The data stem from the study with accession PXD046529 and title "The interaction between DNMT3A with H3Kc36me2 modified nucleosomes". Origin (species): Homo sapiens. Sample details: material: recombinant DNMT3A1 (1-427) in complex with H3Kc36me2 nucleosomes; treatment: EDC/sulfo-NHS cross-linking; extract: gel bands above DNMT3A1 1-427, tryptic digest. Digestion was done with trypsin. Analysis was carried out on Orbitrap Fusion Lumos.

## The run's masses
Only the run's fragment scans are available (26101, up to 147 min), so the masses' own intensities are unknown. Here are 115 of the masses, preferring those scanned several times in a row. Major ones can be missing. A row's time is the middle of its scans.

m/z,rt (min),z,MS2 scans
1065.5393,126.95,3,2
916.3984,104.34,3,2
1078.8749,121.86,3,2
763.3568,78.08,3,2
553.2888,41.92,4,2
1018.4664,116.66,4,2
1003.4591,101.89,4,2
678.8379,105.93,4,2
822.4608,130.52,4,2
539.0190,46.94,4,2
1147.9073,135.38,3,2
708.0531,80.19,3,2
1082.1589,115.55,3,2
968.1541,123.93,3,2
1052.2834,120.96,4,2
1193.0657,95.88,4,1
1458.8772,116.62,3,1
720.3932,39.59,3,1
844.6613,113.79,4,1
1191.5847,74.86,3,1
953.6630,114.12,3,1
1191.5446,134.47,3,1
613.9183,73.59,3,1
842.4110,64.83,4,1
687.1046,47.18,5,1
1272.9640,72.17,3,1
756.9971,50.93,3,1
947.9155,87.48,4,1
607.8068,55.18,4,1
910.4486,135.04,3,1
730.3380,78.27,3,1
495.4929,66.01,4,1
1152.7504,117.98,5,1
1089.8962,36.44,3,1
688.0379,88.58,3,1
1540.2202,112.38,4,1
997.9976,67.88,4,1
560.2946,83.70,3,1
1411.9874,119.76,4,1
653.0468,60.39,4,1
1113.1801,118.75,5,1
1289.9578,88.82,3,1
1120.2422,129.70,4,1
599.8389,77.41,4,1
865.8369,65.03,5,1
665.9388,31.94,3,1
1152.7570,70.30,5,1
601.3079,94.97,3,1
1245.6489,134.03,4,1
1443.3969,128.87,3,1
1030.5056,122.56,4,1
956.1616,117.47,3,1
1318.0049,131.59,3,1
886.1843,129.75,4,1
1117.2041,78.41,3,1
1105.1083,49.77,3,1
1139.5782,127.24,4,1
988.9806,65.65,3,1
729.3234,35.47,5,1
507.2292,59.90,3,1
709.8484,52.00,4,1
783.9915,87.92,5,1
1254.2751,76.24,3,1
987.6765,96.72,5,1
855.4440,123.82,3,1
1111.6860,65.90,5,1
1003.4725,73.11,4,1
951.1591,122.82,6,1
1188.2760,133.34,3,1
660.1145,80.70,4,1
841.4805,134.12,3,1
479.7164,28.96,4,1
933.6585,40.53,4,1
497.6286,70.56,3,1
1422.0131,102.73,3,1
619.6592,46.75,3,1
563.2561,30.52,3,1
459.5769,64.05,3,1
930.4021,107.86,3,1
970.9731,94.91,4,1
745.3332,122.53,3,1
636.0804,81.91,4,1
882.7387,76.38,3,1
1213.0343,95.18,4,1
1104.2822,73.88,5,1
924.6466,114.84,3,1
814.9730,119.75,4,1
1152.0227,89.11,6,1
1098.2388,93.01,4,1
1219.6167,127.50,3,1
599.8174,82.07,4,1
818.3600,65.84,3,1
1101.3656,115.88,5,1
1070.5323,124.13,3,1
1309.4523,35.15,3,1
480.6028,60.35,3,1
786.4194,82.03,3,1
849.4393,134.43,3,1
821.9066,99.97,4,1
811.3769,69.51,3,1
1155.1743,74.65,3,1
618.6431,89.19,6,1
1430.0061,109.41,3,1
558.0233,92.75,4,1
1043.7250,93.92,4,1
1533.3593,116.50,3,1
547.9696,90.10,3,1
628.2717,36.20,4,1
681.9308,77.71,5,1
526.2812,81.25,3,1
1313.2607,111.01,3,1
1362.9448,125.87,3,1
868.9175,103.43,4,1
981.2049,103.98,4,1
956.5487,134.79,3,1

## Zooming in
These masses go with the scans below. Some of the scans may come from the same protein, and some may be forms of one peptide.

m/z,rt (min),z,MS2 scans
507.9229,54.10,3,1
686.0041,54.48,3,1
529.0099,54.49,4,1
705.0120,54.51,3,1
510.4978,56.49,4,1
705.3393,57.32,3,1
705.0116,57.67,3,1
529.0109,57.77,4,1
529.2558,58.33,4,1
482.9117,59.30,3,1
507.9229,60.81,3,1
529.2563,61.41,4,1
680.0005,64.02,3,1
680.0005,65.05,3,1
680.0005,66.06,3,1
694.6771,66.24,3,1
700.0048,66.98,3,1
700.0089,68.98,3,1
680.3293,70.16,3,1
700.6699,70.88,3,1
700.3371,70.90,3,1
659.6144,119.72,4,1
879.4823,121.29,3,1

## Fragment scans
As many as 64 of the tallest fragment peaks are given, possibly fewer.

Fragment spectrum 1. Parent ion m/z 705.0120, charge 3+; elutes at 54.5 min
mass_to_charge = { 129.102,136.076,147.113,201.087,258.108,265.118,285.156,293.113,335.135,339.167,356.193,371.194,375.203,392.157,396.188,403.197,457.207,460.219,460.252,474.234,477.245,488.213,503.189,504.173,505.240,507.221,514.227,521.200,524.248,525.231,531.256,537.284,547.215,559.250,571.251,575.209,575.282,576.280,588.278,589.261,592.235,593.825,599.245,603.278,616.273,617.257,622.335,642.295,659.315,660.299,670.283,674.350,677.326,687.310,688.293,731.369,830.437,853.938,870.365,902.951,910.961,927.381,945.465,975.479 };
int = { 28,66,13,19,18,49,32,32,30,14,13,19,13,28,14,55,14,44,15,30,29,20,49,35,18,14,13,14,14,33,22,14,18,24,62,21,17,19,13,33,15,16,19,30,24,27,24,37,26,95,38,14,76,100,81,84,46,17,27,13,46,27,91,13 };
Annotated peaks:
  147.113 y1
  460.252 y5
  575.282 y6
  674.350 y7
  731.369 y8
  830.437 y9
  945.465 y10
  537.284 y11++
  593.825 y12++
  853.938 y16++
  910.961 y17++
  975.479 y18++
  293.113 b2
  927.381 b7
  642.295 b10++
  129.102 y1-H2O
  265.118 a2
  371.194 internal DVGV
  136.076 imm(Y)
Sequence: YENGK[Carbamidomethyl]YDIKDVGVDNAGAK [0.45] / YENGKYD[Carbamidomethyl]IKDVGVDNAGAK [0.15] / YENGKYDIK[Carbamidomethyl]DVGVDNAGAK [0.10]
These differ only in where the modification sits.
Protein: Maltose/maltodextrin-binding periplasmic protein (malE, P0AEX9, Escherichia coli), if the peptide is right

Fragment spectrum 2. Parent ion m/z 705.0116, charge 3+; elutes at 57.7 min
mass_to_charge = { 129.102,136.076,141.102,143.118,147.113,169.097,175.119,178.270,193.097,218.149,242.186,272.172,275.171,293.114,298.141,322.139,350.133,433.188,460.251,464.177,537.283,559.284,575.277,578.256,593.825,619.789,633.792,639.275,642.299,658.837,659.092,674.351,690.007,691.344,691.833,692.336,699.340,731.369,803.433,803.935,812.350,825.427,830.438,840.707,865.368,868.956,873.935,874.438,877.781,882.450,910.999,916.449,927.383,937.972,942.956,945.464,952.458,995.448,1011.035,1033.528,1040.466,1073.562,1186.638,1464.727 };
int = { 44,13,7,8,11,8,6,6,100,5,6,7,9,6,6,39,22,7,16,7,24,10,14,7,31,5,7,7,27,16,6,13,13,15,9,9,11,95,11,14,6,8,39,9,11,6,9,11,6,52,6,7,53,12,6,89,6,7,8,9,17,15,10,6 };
Annotated peaks:
  147.113 y1
  218.149 y2
  275.171 y3
  460.251 y5
  575.277 y6
  674.351 y7
  731.369 y8
  830.438 y9
  945.464 y10
  1073.562 y11
  537.283 y11++
  1186.638 y12
  593.825 y12++
  1464.727 y14
  825.427 y16++
  882.450 y17++
  350.133 b2
  464.177 b3
  812.350 b6
  927.383 b7
  1040.466 b8
  642.299 b10++
  691.833 b11++
  129.102 y1-H2O
  873.935 y17-NH3++
  937.972 y18-H2O++
  633.792 b10-NH3++
  193.097 a1
  322.139 a2
  699.340 parent-NH3+++
  242.186 internal IK
  136.076 imm(Y)
  692.336 b11++ isotope
  874.438 y17-NH3++ isotope
Sequence: [Carbamidomethyl]-YENGKYDIKDVGVDNAGAK [0.40] / YE[Carbamidomethyl]NGKYDIKDVGVDNAGAK [0.30]
These differ only in where the modification sits.
Protein: Maltose/maltodextrin-binding periplasmic protein (malE, P0AEX9, Escherichia coli), if the peptide is right

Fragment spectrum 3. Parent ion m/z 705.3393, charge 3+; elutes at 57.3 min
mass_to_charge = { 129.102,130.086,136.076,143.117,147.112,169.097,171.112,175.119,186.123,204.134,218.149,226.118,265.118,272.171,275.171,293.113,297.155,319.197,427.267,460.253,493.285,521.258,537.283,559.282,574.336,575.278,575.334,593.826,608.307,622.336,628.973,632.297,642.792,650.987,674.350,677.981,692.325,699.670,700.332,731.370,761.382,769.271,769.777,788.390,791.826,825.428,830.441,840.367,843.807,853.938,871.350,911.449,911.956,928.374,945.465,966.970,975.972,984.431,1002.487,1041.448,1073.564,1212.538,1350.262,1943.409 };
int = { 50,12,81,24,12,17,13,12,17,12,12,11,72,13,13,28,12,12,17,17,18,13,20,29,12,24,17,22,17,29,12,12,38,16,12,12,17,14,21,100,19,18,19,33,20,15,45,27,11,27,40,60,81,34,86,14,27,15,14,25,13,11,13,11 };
Annotated peaks:
  147.112 y1
  218.149 y2
  275.171 y3
  460.253 y5
  575.278 y6
  674.350 y7
  731.370 y8
  830.441 y9
  945.465 y10
  1073.564 y11
  537.283 y11++
  593.826 y12++
  911.449 y17++
  975.972 y18++
  650.987 y18+++
  293.113 b2
  928.374 b7
  1041.448 b8
  642.792 b10++
  692.325 b11++
  129.102 y1-H2O
  130.086 y1-NH3
  966.970 y18-H2O++
  265.118 a2
  699.670 parent-NH3+++
  136.076 imm(Y)
  911.956 y17++ isotope
Sequence: YENGK[Carboxymethyl]YDIKDVGVDNAGAK [0.55]
Protein: Maltose/maltodextrin-binding periplasmic protein (malE, P0AEX9, Escherichia coli), if the peptide is right

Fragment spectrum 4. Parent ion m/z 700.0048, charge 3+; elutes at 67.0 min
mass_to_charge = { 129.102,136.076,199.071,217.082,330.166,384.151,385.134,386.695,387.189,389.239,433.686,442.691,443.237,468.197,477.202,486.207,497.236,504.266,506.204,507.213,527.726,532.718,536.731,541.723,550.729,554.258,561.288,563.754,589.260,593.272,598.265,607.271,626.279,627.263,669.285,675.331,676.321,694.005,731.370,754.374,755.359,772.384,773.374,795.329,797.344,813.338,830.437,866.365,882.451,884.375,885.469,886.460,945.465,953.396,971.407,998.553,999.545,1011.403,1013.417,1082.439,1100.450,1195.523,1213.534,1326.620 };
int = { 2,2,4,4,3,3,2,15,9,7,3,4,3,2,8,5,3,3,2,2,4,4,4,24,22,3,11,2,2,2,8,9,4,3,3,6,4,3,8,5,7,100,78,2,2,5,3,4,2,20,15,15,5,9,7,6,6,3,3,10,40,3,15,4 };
Annotated peaks:
  731.370 y8
  830.437 y9
  945.465 y10
  882.451 y17++
  797.344 b6
  129.102 y1-H2O
  626.279 b10-NH3++
  694.005 parent-H2O+++
  136.076 imm(Y)
Sequence: [Acetyl]-YENGKYDIKDVGVDNAGAK [0.35]
Protein: Maltose/maltodextrin-binding periplasmic protein (malE, P0AEX9, Escherichia coli), if the peptide is right

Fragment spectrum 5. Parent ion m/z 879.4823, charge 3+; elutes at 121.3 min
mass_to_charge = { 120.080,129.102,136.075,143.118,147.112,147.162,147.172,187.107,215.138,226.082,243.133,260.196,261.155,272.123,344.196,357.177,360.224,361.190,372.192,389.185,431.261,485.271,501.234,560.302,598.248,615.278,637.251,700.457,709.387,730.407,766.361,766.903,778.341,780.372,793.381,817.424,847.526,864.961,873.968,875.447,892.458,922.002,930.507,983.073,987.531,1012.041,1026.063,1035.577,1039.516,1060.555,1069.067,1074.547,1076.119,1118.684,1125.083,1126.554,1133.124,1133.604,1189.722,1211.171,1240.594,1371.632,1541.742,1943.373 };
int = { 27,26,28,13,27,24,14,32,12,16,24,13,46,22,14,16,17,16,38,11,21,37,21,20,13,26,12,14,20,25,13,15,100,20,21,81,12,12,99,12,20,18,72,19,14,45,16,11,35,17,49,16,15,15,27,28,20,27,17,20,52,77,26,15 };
Annotated peaks:
  147.112 y1
  260.196 y2
  700.457 y6
  847.526 y7
  1118.684 y10
  1189.722 y11
  129.102 y1-H2O
  120.080 imm(F)
  136.075 imm(Y)
Sequence: YDIKDVGVDNAGAKAGLTFLVDLIK picked at isotope +1 [0.70] / YDIKDVGVDN[Deamidated]AGAKAGLTFLVDLIK [0.10]
Either deamidation, or the instrument picked a heavier isotope.
Protein: Maltose/maltodextrin-binding periplasmic protein (malE, P0AEX9, Escherichia coli), if the peptide is right

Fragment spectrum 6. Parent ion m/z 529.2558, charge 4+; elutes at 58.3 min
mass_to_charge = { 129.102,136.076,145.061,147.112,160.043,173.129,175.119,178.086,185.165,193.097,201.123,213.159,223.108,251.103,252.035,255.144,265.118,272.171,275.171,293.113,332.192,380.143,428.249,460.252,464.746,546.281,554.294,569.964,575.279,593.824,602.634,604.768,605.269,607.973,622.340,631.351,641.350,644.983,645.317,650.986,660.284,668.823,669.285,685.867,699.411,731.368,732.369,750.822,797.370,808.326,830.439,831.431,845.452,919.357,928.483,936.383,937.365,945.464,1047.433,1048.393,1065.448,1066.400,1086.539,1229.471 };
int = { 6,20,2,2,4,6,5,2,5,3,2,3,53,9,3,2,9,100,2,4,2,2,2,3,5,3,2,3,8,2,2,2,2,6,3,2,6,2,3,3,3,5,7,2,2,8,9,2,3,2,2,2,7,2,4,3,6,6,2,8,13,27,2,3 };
Annotated peaks:
  147.112 y1
  275.171 y3
  460.252 y5
  575.279 y6
  731.368 y8
  830.439 y9
  945.464 y10
  593.824 y12++
  607.973 y17+++
  650.986 y18+++
  293.113 b2
  129.102 y1-H2O
  201.123 y2-NH3
  265.118 a2
  136.076 imm(Y)
Sequence: YENGK[Carboxymethyl]YDIKDVGVDNAGAK [0.60] / YENGKYDIK[Carboxymethyl]DVGVDNAGAK [0.05]
These differ only in where the modification sits.
Protein: Maltose/maltodextrin-binding periplasmic protein (malE, P0AEX9, Escherichia coli), if the peptide is right

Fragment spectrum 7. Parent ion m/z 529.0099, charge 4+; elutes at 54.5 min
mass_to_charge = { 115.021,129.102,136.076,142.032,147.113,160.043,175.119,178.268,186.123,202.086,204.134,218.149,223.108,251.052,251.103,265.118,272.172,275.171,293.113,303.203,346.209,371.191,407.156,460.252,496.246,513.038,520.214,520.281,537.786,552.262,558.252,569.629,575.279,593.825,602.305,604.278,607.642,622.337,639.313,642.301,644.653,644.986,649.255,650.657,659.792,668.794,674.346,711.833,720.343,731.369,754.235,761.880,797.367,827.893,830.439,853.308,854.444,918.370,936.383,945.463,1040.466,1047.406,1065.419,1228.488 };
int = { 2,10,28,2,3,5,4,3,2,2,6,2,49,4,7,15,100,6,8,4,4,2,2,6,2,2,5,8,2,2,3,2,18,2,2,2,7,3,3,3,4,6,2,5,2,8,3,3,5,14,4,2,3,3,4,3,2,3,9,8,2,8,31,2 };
Annotated peaks:
  147.113 y1
  218.149 y2
  275.171 y3
  346.209 y4
  460.252 y5
  575.279 y6
  674.346 y7
  731.369 y8
  830.439 y9
  945.463 y10
  593.825 y12++
  569.629 y16+++
  607.642 y17+++
  650.657 y18+++
  293.113 b2
  407.156 b3
  1040.466 b8
  642.301 b10++
  720.343 b12++
  129.102 y1-H2O
  558.252 y6-NH3
  711.833 b12-NH3++
  265.118 a2
  371.191 internal DVGV
  520.281 internal YDIK
  136.076 imm(Y)
Sequence: YENGK[Carbamidomethyl]YDIKDVGVDNAGAK [0.50] / YENGKYD[Carbamidomethyl]IKDVGVDNAGAK [0.20] / YENGKYDIK[Carbamidomethyl]DVGVDNAGAK [0.05]
These differ only in where the modification sits.
Protein: Maltose/maltodextrin-binding periplasmic protein (malE, P0AEX9, Escherichia coli), if the peptide is right

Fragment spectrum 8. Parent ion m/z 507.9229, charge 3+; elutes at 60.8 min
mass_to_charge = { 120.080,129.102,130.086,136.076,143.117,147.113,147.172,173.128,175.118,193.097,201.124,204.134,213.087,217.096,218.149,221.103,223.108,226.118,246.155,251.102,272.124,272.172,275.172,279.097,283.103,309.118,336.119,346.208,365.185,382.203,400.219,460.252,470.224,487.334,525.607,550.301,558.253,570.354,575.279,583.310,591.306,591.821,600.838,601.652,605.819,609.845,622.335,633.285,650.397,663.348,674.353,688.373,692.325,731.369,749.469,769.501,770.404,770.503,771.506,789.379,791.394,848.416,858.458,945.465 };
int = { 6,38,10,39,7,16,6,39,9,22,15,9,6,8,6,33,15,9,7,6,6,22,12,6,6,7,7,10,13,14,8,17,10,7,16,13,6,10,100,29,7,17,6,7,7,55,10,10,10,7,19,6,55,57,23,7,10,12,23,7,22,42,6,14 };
Annotated peaks:
  147.113 y1
  218.149 y2
  275.172 y3
  346.208 y4
  460.252 y5
  575.279 y6
  674.353 y7
  731.369 y8
  945.465 y10
  622.335 y12++
  279.097 b2
  692.325 b5
  791.394 b6
  848.416 b7
  129.102 y1-H2O
  130.086 y1-NH3
  201.124 y2-NH3
  558.253 y6-NH3
  251.102 a2
  272.124 internal DVG
  400.219 internal K[Carbamidomethyl]DV
  136.076 imm(Y)
Sequence: YDIK[Carbamidomethyl]DVGVDNAGAK [0.50] / [Carbamidomethyl]-YDIKDVGVDNAGAK [0.20]
These differ only in where the modification sits.
Protein: Maltose/maltodextrin-binding periplasmic protein (malE, P0AEX9, Escherichia coli), if the peptide is right

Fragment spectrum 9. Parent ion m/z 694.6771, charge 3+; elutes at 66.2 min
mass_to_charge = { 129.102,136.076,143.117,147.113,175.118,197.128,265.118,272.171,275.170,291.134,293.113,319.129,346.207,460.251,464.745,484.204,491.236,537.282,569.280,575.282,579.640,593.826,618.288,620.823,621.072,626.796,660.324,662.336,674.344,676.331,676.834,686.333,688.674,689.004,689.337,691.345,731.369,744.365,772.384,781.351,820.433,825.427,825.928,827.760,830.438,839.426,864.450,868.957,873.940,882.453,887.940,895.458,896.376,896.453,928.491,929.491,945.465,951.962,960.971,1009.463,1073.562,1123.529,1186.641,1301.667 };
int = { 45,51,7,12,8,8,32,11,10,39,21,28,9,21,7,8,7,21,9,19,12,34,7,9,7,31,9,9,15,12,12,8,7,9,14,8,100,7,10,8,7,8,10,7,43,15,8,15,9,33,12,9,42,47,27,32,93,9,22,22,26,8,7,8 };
Annotated peaks:
  147.113 y1
  275.170 y3
  346.207 y4
  460.251 y5
  575.282 y6
  674.344 y7
  731.369 y8
  830.438 y9
  945.465 y10
  1073.562 y11
  537.282 y11++
  1186.641 y12
  593.826 y12++
  1301.667 y13
  825.427 y16++
  882.453 y17++
  319.129 b2
  618.288 b5
  781.351 b6
  896.376 b7
  1009.463 b8
  569.280 b9++
  626.796 b10++
  676.331 b11++
  129.102 y1-H2O
  873.940 y17-NH3++
  291.134 a2
  688.674 parent-H2O+++
  689.004 parent-NH3+++
  136.076 imm(Y)
  676.834 b11++ isotope
  689.337 parent-NH3+++ isotope
  825.928 y16++ isotope
Sequence: [Delta:H(2)C(2)]-YENGKYDIKDVGVDNAGAK [0.75]
Protein: Maltose/maltodextrin-binding periplasmic protein (malE, P0AEX9, Escherichia coli), if the peptide is right

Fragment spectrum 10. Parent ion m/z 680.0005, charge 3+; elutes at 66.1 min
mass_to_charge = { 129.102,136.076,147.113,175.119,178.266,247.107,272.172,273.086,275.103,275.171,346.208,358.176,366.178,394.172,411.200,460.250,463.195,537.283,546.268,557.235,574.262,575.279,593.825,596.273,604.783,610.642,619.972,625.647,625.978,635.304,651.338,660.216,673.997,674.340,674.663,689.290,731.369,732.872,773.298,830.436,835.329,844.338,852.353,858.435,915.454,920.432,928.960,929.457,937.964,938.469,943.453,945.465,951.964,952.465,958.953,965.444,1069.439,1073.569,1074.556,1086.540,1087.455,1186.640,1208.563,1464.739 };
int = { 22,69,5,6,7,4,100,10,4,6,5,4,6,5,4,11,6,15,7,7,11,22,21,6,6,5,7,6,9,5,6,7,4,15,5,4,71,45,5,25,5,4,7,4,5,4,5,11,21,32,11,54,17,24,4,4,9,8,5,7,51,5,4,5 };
Annotated peaks:
  147.113 y1
  275.171 y3
  346.208 y4
  460.250 y5
  575.279 y6
  731.369 y8
  830.436 y9
  945.465 y10
  1073.569 y11
  537.283 y11++
  1186.640 y12
  593.825 y12++
  651.338 y13++
  1464.739 y14
  732.872 y14++
  937.964 y18++
  625.647 y18+++
  275.103 b2
  574.262 b5
  852.353 b7
  965.444 b8
  1208.563 b10
  604.783 b10++
  129.102 y1-H2O
  928.960 y18-H2O++
  929.457 y18-NH3++
  557.235 b5-NH3
  835.329 b7-NH3
  596.273 b10-NH3++
  247.107 a2
  546.268 a5
  673.997 parent-H2O+++
  411.200 internal E[Dehydrated]NGK
  136.076 imm(Y)
  625.978 y18+++ isotope
  938.469 y18++ isotope
Sequence: YE[Dehydrated]NGKYDIKDVGVDNAGAK [0.85]
Protein: Maltose/maltodextrin-binding periplasmic protein (malE, P0AEX9, Escherichia coli)

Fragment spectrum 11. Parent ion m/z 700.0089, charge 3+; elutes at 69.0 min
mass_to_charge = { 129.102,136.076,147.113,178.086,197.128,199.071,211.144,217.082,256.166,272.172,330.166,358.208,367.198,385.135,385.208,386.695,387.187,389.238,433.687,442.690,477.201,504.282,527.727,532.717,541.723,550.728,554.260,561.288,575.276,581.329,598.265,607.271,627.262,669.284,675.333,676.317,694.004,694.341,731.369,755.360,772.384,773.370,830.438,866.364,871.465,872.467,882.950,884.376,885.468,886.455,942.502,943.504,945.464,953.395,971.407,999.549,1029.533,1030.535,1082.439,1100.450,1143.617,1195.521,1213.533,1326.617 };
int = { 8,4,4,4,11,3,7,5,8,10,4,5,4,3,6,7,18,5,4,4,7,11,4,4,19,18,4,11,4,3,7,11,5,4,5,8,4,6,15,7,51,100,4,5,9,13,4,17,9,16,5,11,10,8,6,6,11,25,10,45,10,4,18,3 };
Annotated peaks:
  147.113 y1
  575.276 y6
  731.369 y8
  830.438 y9
  945.464 y10
  129.102 y1-H2O
  178.086 a1
  694.004 parent-H2O+++
  136.076 imm(Y)
  694.341 parent-H2O+++ isotope
Sequence: [Acetyl]-YENGKYDIKDVGVDNAGAK [0.15] / YENGK[Acetyl]YDIKDVGVDNAGAK [0.15] / YENGKYDIK[Acetyl]DVGVDNAGAK [0.10]
These differ only in where the modification sits.
Protein: Maltose/maltodextrin-binding periplasmic protein (malE, P0AEX9, Escherichia coli), if the peptide is right

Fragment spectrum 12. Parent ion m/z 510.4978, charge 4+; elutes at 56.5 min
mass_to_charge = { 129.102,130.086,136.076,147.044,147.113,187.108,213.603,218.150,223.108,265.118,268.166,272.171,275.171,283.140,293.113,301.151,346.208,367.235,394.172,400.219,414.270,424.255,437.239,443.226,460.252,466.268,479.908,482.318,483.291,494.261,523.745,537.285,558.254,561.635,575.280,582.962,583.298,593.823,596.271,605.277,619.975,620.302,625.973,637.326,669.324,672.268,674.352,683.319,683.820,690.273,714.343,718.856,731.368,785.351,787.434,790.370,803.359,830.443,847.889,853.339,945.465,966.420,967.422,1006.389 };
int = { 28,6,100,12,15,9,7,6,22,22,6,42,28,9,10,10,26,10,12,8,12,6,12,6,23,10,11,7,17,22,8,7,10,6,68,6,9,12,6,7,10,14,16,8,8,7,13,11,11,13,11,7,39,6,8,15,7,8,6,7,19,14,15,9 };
Compared with scan 10, this peptide measures about 0.98 Da heavier. The peaks in common include that scan's y4, y5, y6, y8, y9, y10, y11++ and y12++. Shifted by that mass, divided by the ion's charge: scan 10's b7 to 853.339, b8 to 966.420, b10++ to 605.277, y18+++ to 625.973.
Annotated peaks:
  147.113 y1
  218.150 y2
  275.171 y3
  346.208 y4
  460.252 y5
  575.280 y6
  674.352 y7
  731.368 y8
  830.443 y9
  945.465 y10
  537.285 y11++
  593.823 y12++
  582.962 y17+++
  625.973 y18+++
  293.113 b2
  853.339 b7
  966.420 b8
  605.277 b10++
  683.319 b12++
  790.370 b14++
  129.102 y1-H2O
  130.086 y1-NH3
  443.226 y5-NH3
  558.254 y6-NH3
  714.343 y8-NH3
  596.271 b10-H2O++
  265.118 a2
  283.140 internal N[Ammonia-loss]GK
  400.219 internal KDVG
  136.076 imm(Y)
  583.298 y17+++ isotope
  683.820 b12++ isotope
  967.422 b8 isotope
Sequence: YEN[Ammonia-loss]GKYDIKDVGVDNAGAK [0.70]
Protein: Maltose/maltodextrin-binding periplasmic protein (malE, P0AEX9, Escherichia coli), if the peptide is right

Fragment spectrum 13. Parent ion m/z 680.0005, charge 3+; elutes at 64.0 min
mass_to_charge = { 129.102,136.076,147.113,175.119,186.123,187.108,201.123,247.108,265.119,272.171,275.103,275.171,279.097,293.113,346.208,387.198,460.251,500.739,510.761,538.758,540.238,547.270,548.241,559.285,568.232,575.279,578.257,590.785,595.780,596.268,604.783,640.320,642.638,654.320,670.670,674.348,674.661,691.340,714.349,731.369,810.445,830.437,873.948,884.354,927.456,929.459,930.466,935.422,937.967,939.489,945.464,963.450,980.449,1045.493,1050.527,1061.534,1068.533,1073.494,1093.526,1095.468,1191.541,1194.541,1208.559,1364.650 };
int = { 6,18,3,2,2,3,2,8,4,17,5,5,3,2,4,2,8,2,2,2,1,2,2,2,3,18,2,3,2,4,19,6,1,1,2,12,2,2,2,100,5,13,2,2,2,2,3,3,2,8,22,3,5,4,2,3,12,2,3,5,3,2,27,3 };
Annotated peaks:
  147.113 y1
  275.171 y3
  346.208 y4
  460.251 y5
  575.279 y6
  674.348 y7
  731.369 y8
  830.437 y9
  945.464 y10
  937.967 y18++
  275.103 b2
  1093.526 b9
  547.270 b9++
  1208.559 b10
  604.783 b10++
  654.320 b11++
  1364.650 b12
  129.102 y1-H2O
  201.123 y2-NH3
  927.456 y10-H2O
  929.459 y18-NH3++
  538.758 b9-NH3++
  1191.541 b10-NH3
  595.780 b10-H2O++
  596.268 b10-NH3++
  247.108 a2
  186.123 internal GK
  279.097 internal YD
  136.076 imm(Y)
Sequence: YE[Dehydrated]NGKYDIKDVGVDNAGAK [0.40] / YENGKYD[Dehydrated]IKDVGVDNAGAK [0.25]
These differ only in where the modification sits.
Protein: Maltose/maltodextrin-binding periplasmic protein (malE, P0AEX9, Escherichia coli), if the peptide is right

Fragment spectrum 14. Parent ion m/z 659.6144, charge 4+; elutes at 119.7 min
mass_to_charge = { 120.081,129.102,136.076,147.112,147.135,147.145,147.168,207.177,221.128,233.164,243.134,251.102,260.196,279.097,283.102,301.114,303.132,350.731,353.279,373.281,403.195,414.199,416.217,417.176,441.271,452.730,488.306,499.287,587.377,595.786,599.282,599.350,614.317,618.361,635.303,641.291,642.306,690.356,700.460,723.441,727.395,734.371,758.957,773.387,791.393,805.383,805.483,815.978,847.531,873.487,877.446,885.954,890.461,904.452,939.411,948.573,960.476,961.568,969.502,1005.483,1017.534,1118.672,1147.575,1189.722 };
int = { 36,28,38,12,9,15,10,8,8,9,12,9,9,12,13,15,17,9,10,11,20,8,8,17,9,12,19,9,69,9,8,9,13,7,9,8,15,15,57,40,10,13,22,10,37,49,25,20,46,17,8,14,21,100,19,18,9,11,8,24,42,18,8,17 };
Annotated peaks:
  147.112 y1
  260.196 y2
  373.281 y3
  488.306 y4
  587.377 y5
  700.460 y6
  350.731 y6++
  847.531 y7
  948.573 y8
  1118.672 y10
  1189.722 y11
  723.441 y14++
  758.957 y15++
  815.978 y16++
  873.487 y17++
  279.097 b2
  635.303 b5
  734.371 b6
  791.393 b7
  890.461 b8
  1005.483 b9
  595.786 b11++
  129.102 y1-H2O
  773.387 b7-H2O
  885.954 b18-H2O++
  251.102 a2
  301.114 internal DNA
  441.271 internal LVDL
  120.081 imm(F)
  136.076 imm(Y)
Sequence: YDIKDVGVDNAGAKAGLTFLVDLIK [0.99]
Protein: Maltose/maltodextrin-binding periplasmic protein (malE, P0AEX9, Escherichia coli)

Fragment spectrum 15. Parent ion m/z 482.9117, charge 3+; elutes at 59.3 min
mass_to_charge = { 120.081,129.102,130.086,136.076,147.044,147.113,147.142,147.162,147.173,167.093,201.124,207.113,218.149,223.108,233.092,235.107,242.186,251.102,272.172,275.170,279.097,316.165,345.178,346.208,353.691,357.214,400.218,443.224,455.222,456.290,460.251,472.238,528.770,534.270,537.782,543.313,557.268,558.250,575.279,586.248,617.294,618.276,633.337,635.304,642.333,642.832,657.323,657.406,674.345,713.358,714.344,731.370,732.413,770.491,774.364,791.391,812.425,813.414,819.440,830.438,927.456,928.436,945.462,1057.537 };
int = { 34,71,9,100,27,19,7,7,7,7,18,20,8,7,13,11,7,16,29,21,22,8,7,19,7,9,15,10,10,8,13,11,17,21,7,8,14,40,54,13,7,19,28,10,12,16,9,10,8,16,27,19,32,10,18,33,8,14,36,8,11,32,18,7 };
Annotated peaks: no assignments
Sequence: none found

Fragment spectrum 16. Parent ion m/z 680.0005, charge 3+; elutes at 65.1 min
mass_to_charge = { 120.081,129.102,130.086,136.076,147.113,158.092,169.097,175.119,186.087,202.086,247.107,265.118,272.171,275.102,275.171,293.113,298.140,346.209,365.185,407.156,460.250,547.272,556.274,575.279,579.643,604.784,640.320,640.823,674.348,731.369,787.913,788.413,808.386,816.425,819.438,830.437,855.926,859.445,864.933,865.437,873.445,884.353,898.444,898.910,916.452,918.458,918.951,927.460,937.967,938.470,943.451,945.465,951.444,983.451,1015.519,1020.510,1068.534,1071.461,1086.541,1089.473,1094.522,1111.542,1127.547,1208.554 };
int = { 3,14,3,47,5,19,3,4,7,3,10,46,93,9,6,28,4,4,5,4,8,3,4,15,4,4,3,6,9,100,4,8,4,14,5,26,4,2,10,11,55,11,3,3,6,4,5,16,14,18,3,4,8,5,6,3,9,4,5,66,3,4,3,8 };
Same precursor as scan 10. A modification may sit on another residue here, which would move the fragments between the two sites. Shared peaks include that scan's y1, y3, y4, y5, y6, y8, y9 and y18++.
Annotated peaks:
  147.113 y1
  275.171 y3
  346.209 y4
  460.250 y5
  575.279 y6
  674.348 y7
  731.369 y8
  830.437 y9
  927.460 y10
  787.913 y15++
  816.425 y16++
  873.445 y17++
  937.967 y18++
  293.113 b2
  407.156 b3
  983.451 b8
  1111.542 b9
  556.274 b9++
  1208.554 b10
  604.784 b10++
  129.102 y1-H2O
  130.086 y1-NH3
  864.933 y17-NH3++
  275.102 b2-H2O
  1094.522 b9-NH3
  547.272 b9-H2O++
  265.118 a2
  158.092 internal NA-CO
  186.087 internal NA
  136.076 imm(Y)
  788.413 y15++ isotope
  865.437 y17-NH3++ isotope
  938.470 y18++ isotope
Sequence: YENGKYDIKD[Dehydrated]VGVDNAGAK [0.90]
Protein: Maltose/maltodextrin-binding periplasmic protein (malE, P0AEX9, Escherichia coli)

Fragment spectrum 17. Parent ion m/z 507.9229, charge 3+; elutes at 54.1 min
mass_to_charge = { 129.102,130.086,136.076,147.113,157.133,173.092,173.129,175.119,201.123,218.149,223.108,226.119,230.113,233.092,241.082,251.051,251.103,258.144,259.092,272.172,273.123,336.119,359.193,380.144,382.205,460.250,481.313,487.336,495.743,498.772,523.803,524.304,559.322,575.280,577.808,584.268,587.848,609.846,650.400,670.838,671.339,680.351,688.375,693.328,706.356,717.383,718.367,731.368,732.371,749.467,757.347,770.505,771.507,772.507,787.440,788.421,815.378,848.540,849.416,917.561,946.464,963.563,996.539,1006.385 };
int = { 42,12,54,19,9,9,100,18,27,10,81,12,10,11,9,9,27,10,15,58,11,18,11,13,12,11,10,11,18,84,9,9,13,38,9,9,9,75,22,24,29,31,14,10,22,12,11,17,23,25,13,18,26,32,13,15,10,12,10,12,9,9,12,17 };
Annotated peaks:
  147.113 y1
  218.149 y2
  460.250 y5
  575.280 y6
  731.368 y8
  336.119 b2
  129.102 y1-H2O
  130.086 y1-NH3
  201.123 y2-NH3
  258.144 y3-NH3
  136.076 imm(Y)
Sequence: [Carbamidomethyl]-YDIKDVGVDNAGAK [0.35] / YD[Carbamidomethyl]IKDVGVDNAGAK [0.05]
These differ only in where the modification sits.
Protein: Maltose/maltodextrin-binding periplasmic protein (malE, P0AEX9, Escherichia coli), if the peptide is right

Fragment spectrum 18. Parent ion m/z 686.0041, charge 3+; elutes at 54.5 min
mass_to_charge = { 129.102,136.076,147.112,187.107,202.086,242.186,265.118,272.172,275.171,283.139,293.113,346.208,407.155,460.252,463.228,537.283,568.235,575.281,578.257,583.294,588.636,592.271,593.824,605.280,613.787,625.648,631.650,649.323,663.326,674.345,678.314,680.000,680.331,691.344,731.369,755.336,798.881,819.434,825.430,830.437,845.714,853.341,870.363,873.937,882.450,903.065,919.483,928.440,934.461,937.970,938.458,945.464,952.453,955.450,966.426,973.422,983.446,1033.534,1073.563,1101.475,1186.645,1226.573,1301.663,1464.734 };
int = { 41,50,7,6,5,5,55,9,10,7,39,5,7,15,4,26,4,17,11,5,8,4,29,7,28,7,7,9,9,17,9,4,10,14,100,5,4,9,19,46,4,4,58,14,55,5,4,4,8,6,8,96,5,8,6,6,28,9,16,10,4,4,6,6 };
Relative to scan 10, the neutral mass is about 18.01 Da heavier. Recurring here: scan 10's y8, y9, y10, y11, y11++, y12, y12++ and y14. Moved by the same mass: scan 10's b2 to 293.113, b5 to 592.271, b7 to 870.363, b8 to 983.446, b10 to 1226.573.
Annotated peaks:
  147.112 y1
  275.171 y3
  346.208 y4
  460.252 y5
  575.281 y6
  674.345 y7
  731.369 y8
  830.437 y9
  945.464 y10
  1073.563 y11
  537.283 y11++
  1186.645 y12
  593.824 y12++
  1301.663 y13
  1464.734 y14
  825.430 y16++
  882.450 y17++
  588.636 y17+++
  631.650 y18+++
  293.113 b2
  407.155 b3
  592.271 b5
  755.336 b6
  870.363 b7
  983.446 b8
  1226.573 b10
  613.787 b10++
  663.326 b11++
  798.881 b14++
  955.450 b18++
  129.102 y1-H2O
  928.440 y10-NH3
  873.937 y17-NH3++
  937.970 y18-H2O++
  938.458 y18-NH3++
  853.341 b7-NH3
  966.426 b8-NH3
  605.280 b10-NH3++
  265.118 a2
  680.000 parent-H2O+++
  680.331 parent-NH3+++
  242.186 internal IK
  463.228 internal NGKY
  136.076 imm(Y)
Sequence: YENGKYDIKDVGVDNAGAK [0.99]
Protein: Maltose/maltodextrin-binding periplasmic protein (malE, P0AEX9, Escherichia coli)

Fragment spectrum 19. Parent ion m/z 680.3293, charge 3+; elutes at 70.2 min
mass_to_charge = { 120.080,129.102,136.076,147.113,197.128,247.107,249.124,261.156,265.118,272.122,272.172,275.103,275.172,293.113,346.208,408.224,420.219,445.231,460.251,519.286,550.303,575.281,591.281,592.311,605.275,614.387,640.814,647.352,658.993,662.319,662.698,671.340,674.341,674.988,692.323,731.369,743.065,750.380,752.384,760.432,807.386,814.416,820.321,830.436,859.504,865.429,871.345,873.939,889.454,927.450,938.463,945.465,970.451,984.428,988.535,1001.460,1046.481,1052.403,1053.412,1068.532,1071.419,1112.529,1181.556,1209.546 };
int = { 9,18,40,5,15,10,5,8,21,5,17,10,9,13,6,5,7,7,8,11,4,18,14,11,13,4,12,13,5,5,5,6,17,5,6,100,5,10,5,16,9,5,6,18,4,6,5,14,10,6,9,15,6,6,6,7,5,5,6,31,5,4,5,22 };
Compared with scan 18, this peptide measures about 17.02 Da lighter. Shared peaks include that scan's y3, y4, y5, y6, y7, y8, y9 and y10. Shifted by that mass, divided by the ion's charge: scan 18's b10 to 1209.546, b10++ to 605.275, y17++ to 873.939.
Annotated peaks:
  147.113 y1
  275.172 y3
  346.208 y4
  460.251 y5
  575.281 y6
  674.341 y7
  731.369 y8
  830.436 y9
  945.465 y10
  873.939 y17++
  938.463 y18++
  293.113 b2
  1209.546 b10
  605.275 b10++
  129.102 y1-H2O
  927.450 y10-H2O
  865.429 y17-NH3++
  275.103 b2-H2O
  265.118 a2
  1181.556 a10
  272.122 internal DVG
  136.076 imm(Y)
Sequence: YEN[Ammonia-loss]GKYDIKDVGVDNAGAK [0.60]
Protein: Maltose/maltodextrin-binding periplasmic protein (malE, P0AEX9, Escherichia coli), if the peptide is right

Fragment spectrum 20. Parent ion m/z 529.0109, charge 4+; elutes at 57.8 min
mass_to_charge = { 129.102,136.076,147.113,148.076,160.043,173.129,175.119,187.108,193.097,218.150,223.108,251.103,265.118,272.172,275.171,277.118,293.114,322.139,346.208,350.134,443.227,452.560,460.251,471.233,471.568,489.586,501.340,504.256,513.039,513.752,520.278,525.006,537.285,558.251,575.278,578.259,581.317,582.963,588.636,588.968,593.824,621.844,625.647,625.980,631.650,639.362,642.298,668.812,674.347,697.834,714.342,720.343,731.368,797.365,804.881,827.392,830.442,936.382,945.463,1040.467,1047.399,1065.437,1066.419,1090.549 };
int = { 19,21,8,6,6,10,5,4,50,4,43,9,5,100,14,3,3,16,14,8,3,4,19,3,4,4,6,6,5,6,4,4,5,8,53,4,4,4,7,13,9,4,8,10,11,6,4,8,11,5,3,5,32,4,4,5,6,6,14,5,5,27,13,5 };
Against scan 18, the neutral mass is about 57.02 Da heavier. Shared peaks include that scan's y7, y8, y9, y10, y11++, y12++, y17+++ and y18+++. Moved by the same mass, divided by the ion's charge: scan 18's b2 to 350.134, b8 to 1040.467, b10++ to 642.298, b14++ to 827.392.
Annotated peaks:
  147.113 y1
  218.150 y2
  275.171 y3
  346.208 y4
  460.251 y5
  575.278 y6
  674.347 y7
  731.368 y8
  830.442 y9
  945.463 y10
  537.285 y11++
  593.824 y12++
  588.636 y17+++
  631.650 y18+++
  350.134 b2
  1040.467 b8
  642.298 b10++
  720.343 b12++
  827.392 b14++
  129.102 y1-H2O
  443.227 y5-NH3
  558.251 y6-NH3
  714.342 y8-NH3
  193.097 a1
  322.139 a2
  520.278 internal KYDI
  136.076 imm(Y)
  588.968 y17+++ isotope
Sequence: [Carbamidomethyl]-YENGKYDIKDVGVDNAGAK [0.50] / YE[Carbamidomethyl]NGKYDIKDVGVDNAGAK [0.15] / YENGK[Carbamidomethyl]YDIKDVGVDNAGAK [0.15] / YENGKYD[Carbamidomethyl]IKDVGVDNAGAK [0.05]
These differ only in where the modification sits.
Protein: Maltose/maltodextrin-binding periplasmic protein (malE, P0AEX9, Escherichia coli)

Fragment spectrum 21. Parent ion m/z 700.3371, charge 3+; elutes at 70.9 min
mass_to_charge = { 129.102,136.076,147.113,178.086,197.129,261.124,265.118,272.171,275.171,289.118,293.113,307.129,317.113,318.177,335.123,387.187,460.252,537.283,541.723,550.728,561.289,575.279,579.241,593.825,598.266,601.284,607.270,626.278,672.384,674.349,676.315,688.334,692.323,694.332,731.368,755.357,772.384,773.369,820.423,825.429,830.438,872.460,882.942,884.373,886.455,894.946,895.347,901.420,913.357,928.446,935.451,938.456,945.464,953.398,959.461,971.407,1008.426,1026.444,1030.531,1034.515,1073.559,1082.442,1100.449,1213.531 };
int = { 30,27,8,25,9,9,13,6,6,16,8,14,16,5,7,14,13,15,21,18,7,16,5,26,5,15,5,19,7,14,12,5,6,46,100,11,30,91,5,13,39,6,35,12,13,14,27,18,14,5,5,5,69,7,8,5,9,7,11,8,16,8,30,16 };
Annotated peaks:
  147.113 y1
  275.171 y3
  460.252 y5
  575.279 y6
  674.349 y7
  731.368 y8
  830.438 y9
  945.464 y10
  1073.559 y11
  537.283 y11++
  593.825 y12++
  825.429 y16++
  1026.444 b8
  129.102 y1-H2O
  938.456 y18-NH3++
  676.315 b11-NH3++
  694.332 parent-H2O+++
  136.076 imm(Y)
Sequence: [Carbamyl]-YENGKYDIKDVGVDNAGAK [0.45] / YENGK[Carbamyl]YDIKDVGVDNAGAK [0.15]
These differ only in where the modification sits.
Protein: Maltose/maltodextrin-binding periplasmic protein (malE, P0AEX9, Escherichia coli), if the peptide is right

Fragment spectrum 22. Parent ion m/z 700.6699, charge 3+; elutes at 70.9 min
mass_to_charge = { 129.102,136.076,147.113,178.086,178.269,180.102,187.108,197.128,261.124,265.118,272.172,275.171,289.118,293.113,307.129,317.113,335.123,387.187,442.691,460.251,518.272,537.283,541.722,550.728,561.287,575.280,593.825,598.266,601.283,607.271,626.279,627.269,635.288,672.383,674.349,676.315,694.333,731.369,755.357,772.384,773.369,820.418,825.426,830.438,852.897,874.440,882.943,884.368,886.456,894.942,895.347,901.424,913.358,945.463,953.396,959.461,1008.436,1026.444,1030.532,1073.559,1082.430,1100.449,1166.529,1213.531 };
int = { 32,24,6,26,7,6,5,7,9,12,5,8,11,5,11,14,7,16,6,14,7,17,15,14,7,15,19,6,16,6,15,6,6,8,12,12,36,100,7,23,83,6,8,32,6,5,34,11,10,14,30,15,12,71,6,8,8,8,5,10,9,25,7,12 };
Annotated peaks:
  147.113 y1
  275.171 y3
  460.251 y5
  575.280 y6
  674.349 y7
  731.369 y8
  830.438 y9
  945.463 y10
  1073.559 y11
  537.283 y11++
  593.825 y12++
  293.113 b2
  913.358 b7
  1026.444 b8
  635.288 b10++
  129.102 y1-H2O
  894.942 y17-H2O++
  959.461 y18-H2O++
  895.347 b7-H2O
  1008.436 b8-H2O
  626.279 b10-H2O++
  265.118 a2
  694.333 parent-H2O+++
  136.076 imm(Y)
Sequence: YEN[Deamidated]GK[Acetyl]YDIKDVGVDNAGAK picked at isotope +1 [0.90]
Protein: Maltose/maltodextrin-binding periplasmic protein (malE, P0AEX9, Escherichia coli)

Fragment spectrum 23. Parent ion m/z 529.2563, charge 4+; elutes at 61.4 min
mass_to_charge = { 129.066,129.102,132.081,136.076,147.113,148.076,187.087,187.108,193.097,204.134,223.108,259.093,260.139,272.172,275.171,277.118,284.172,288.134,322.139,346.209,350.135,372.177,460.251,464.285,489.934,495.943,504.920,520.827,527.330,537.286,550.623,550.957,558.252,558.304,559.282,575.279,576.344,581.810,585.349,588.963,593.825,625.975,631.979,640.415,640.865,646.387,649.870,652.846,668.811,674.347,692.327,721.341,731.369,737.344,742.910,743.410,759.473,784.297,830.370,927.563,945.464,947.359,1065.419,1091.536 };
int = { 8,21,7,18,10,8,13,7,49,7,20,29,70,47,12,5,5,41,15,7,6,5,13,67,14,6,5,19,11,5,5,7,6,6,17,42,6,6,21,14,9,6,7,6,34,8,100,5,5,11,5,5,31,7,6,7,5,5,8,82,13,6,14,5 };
Against scan 18, this peptide measures about 58.01 Da heavier. The peaks in common include scan 18's y4, y5, y6, y7, y8, y10, y11++ and y12++. Shifted by that mass, divided by the ion's charge: that scan's b11++ to 692.327.
Annotated peaks:
  147.113 y1
  275.171 y3
  346.209 y4
  460.251 y5
  575.279 y6
  674.347 y7
  731.369 y8
  945.464 y10
  537.286 y11++
  593.825 y12++
  692.327 b11++
  129.102 y1-H2O
  558.252 y6-NH3
  136.076 imm(Y)
Sequence: YENGK[Carboxymethyl]YDIKDVGVDNAGAK [0.60]
Protein: Maltose/maltodextrin-binding periplasmic protein (malE, P0AEX9, Escherichia coli), if the peptide is right

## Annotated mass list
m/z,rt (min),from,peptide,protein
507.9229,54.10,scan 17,[Carbamidomethyl]-YDIKDVGVDNAGAK (only a guess),"malE, if the peptide is right"
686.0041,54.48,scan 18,YENGKYDIKDVGVDNAGAK,malE
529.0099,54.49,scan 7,YENGK[Carbamidomethyl]YDIKDVGVDNAGAK (only a guess),"malE, if the peptide is right"
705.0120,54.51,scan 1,YENGK[Carbamidomethyl]YDIKDVGVDNAGAK (only a guess),"malE, if the peptide is right"
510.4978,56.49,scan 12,YEN[Ammonia-loss]GKYDIKDVGVDNAGAK (uncertain),"malE, if the peptide is right"
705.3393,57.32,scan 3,YENGK[Carboxymethyl]YDIKDVGVDNAGAK (uncertain),"malE, if the peptide is right"
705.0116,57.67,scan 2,[Carbamidomethyl]-YENGKYDIKDVGVDNAGAK (only a guess),"malE, if the peptide is right"
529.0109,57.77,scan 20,[Carbamidomethyl]-YENGKYDIKDVGVDNAGAK (site uncertain),malE
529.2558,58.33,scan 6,YENGK[Carboxymethyl]YDIKDVGVDNAGAK (uncertain),"malE, if the peptide is right"
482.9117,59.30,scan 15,unknown,-
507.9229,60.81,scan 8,YDIK[Carbamidomethyl]DVGVDNAGAK (only a guess),"malE, if the peptide is right"
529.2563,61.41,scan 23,YENGK[Carboxymethyl]YDIKDVGVDNAGAK (uncertain),"malE, if the peptide is right"
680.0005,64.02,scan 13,YE[Dehydrated]NGKYDIKDVGVDNAGAK (only a guess),"malE, if the peptide is right"
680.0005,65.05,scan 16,YENGKYDIKD[Dehydrated]VGVDNAGAK,malE
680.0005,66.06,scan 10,YE[Dehydrated]NGKYDIKDVGVDNAGAK,malE
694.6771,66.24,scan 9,[Delta:H(2)C(2)]-YENGKYDIKDVGVDNAGAK (uncertain),"malE, if the peptide is right"
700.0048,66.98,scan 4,[Acetyl]-YENGKYDIKDVGVDNAGAK (only a guess),"malE, if the peptide is right"
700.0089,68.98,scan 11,[Acetyl]-YENGKYDIKDVGVDNAGAK (only a guess),"malE, if the peptide is right"
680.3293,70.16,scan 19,YEN[Ammonia-loss]GKYDIKDVGVDNAGAK (uncertain),"malE, if the peptide is right"
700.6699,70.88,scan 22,YEN[Deamidated]GK[Acetyl]YDIKDVGVDNAGAK picked at isotope +1,malE
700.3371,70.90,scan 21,[Carbamyl]-YENGKYDIKDVGVDNAGAK (only a guess),"malE, if the peptide is right"
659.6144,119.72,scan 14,YDIKDVGVDNAGAKAGLTFLVDLIK,malE
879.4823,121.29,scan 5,YDIKDVGVDNAGAKAGLTFLVDLIK picked at isotope +1 (uncertain),"malE, if the peptide is right"

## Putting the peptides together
- Scans 10, 14, 16, 18, 20 and 22: 2 peptides of Maltose/maltodextrin-binding periplasmic protein (malE, P0AEX9, Escherichia coli). These scans cover residues 197-226 of its 396 residues. Scans 1, 2, 3, 4, 5, 6, 7, 8, 9, 11, 12, 13, 17, 19, 21 and 23 may belong here too.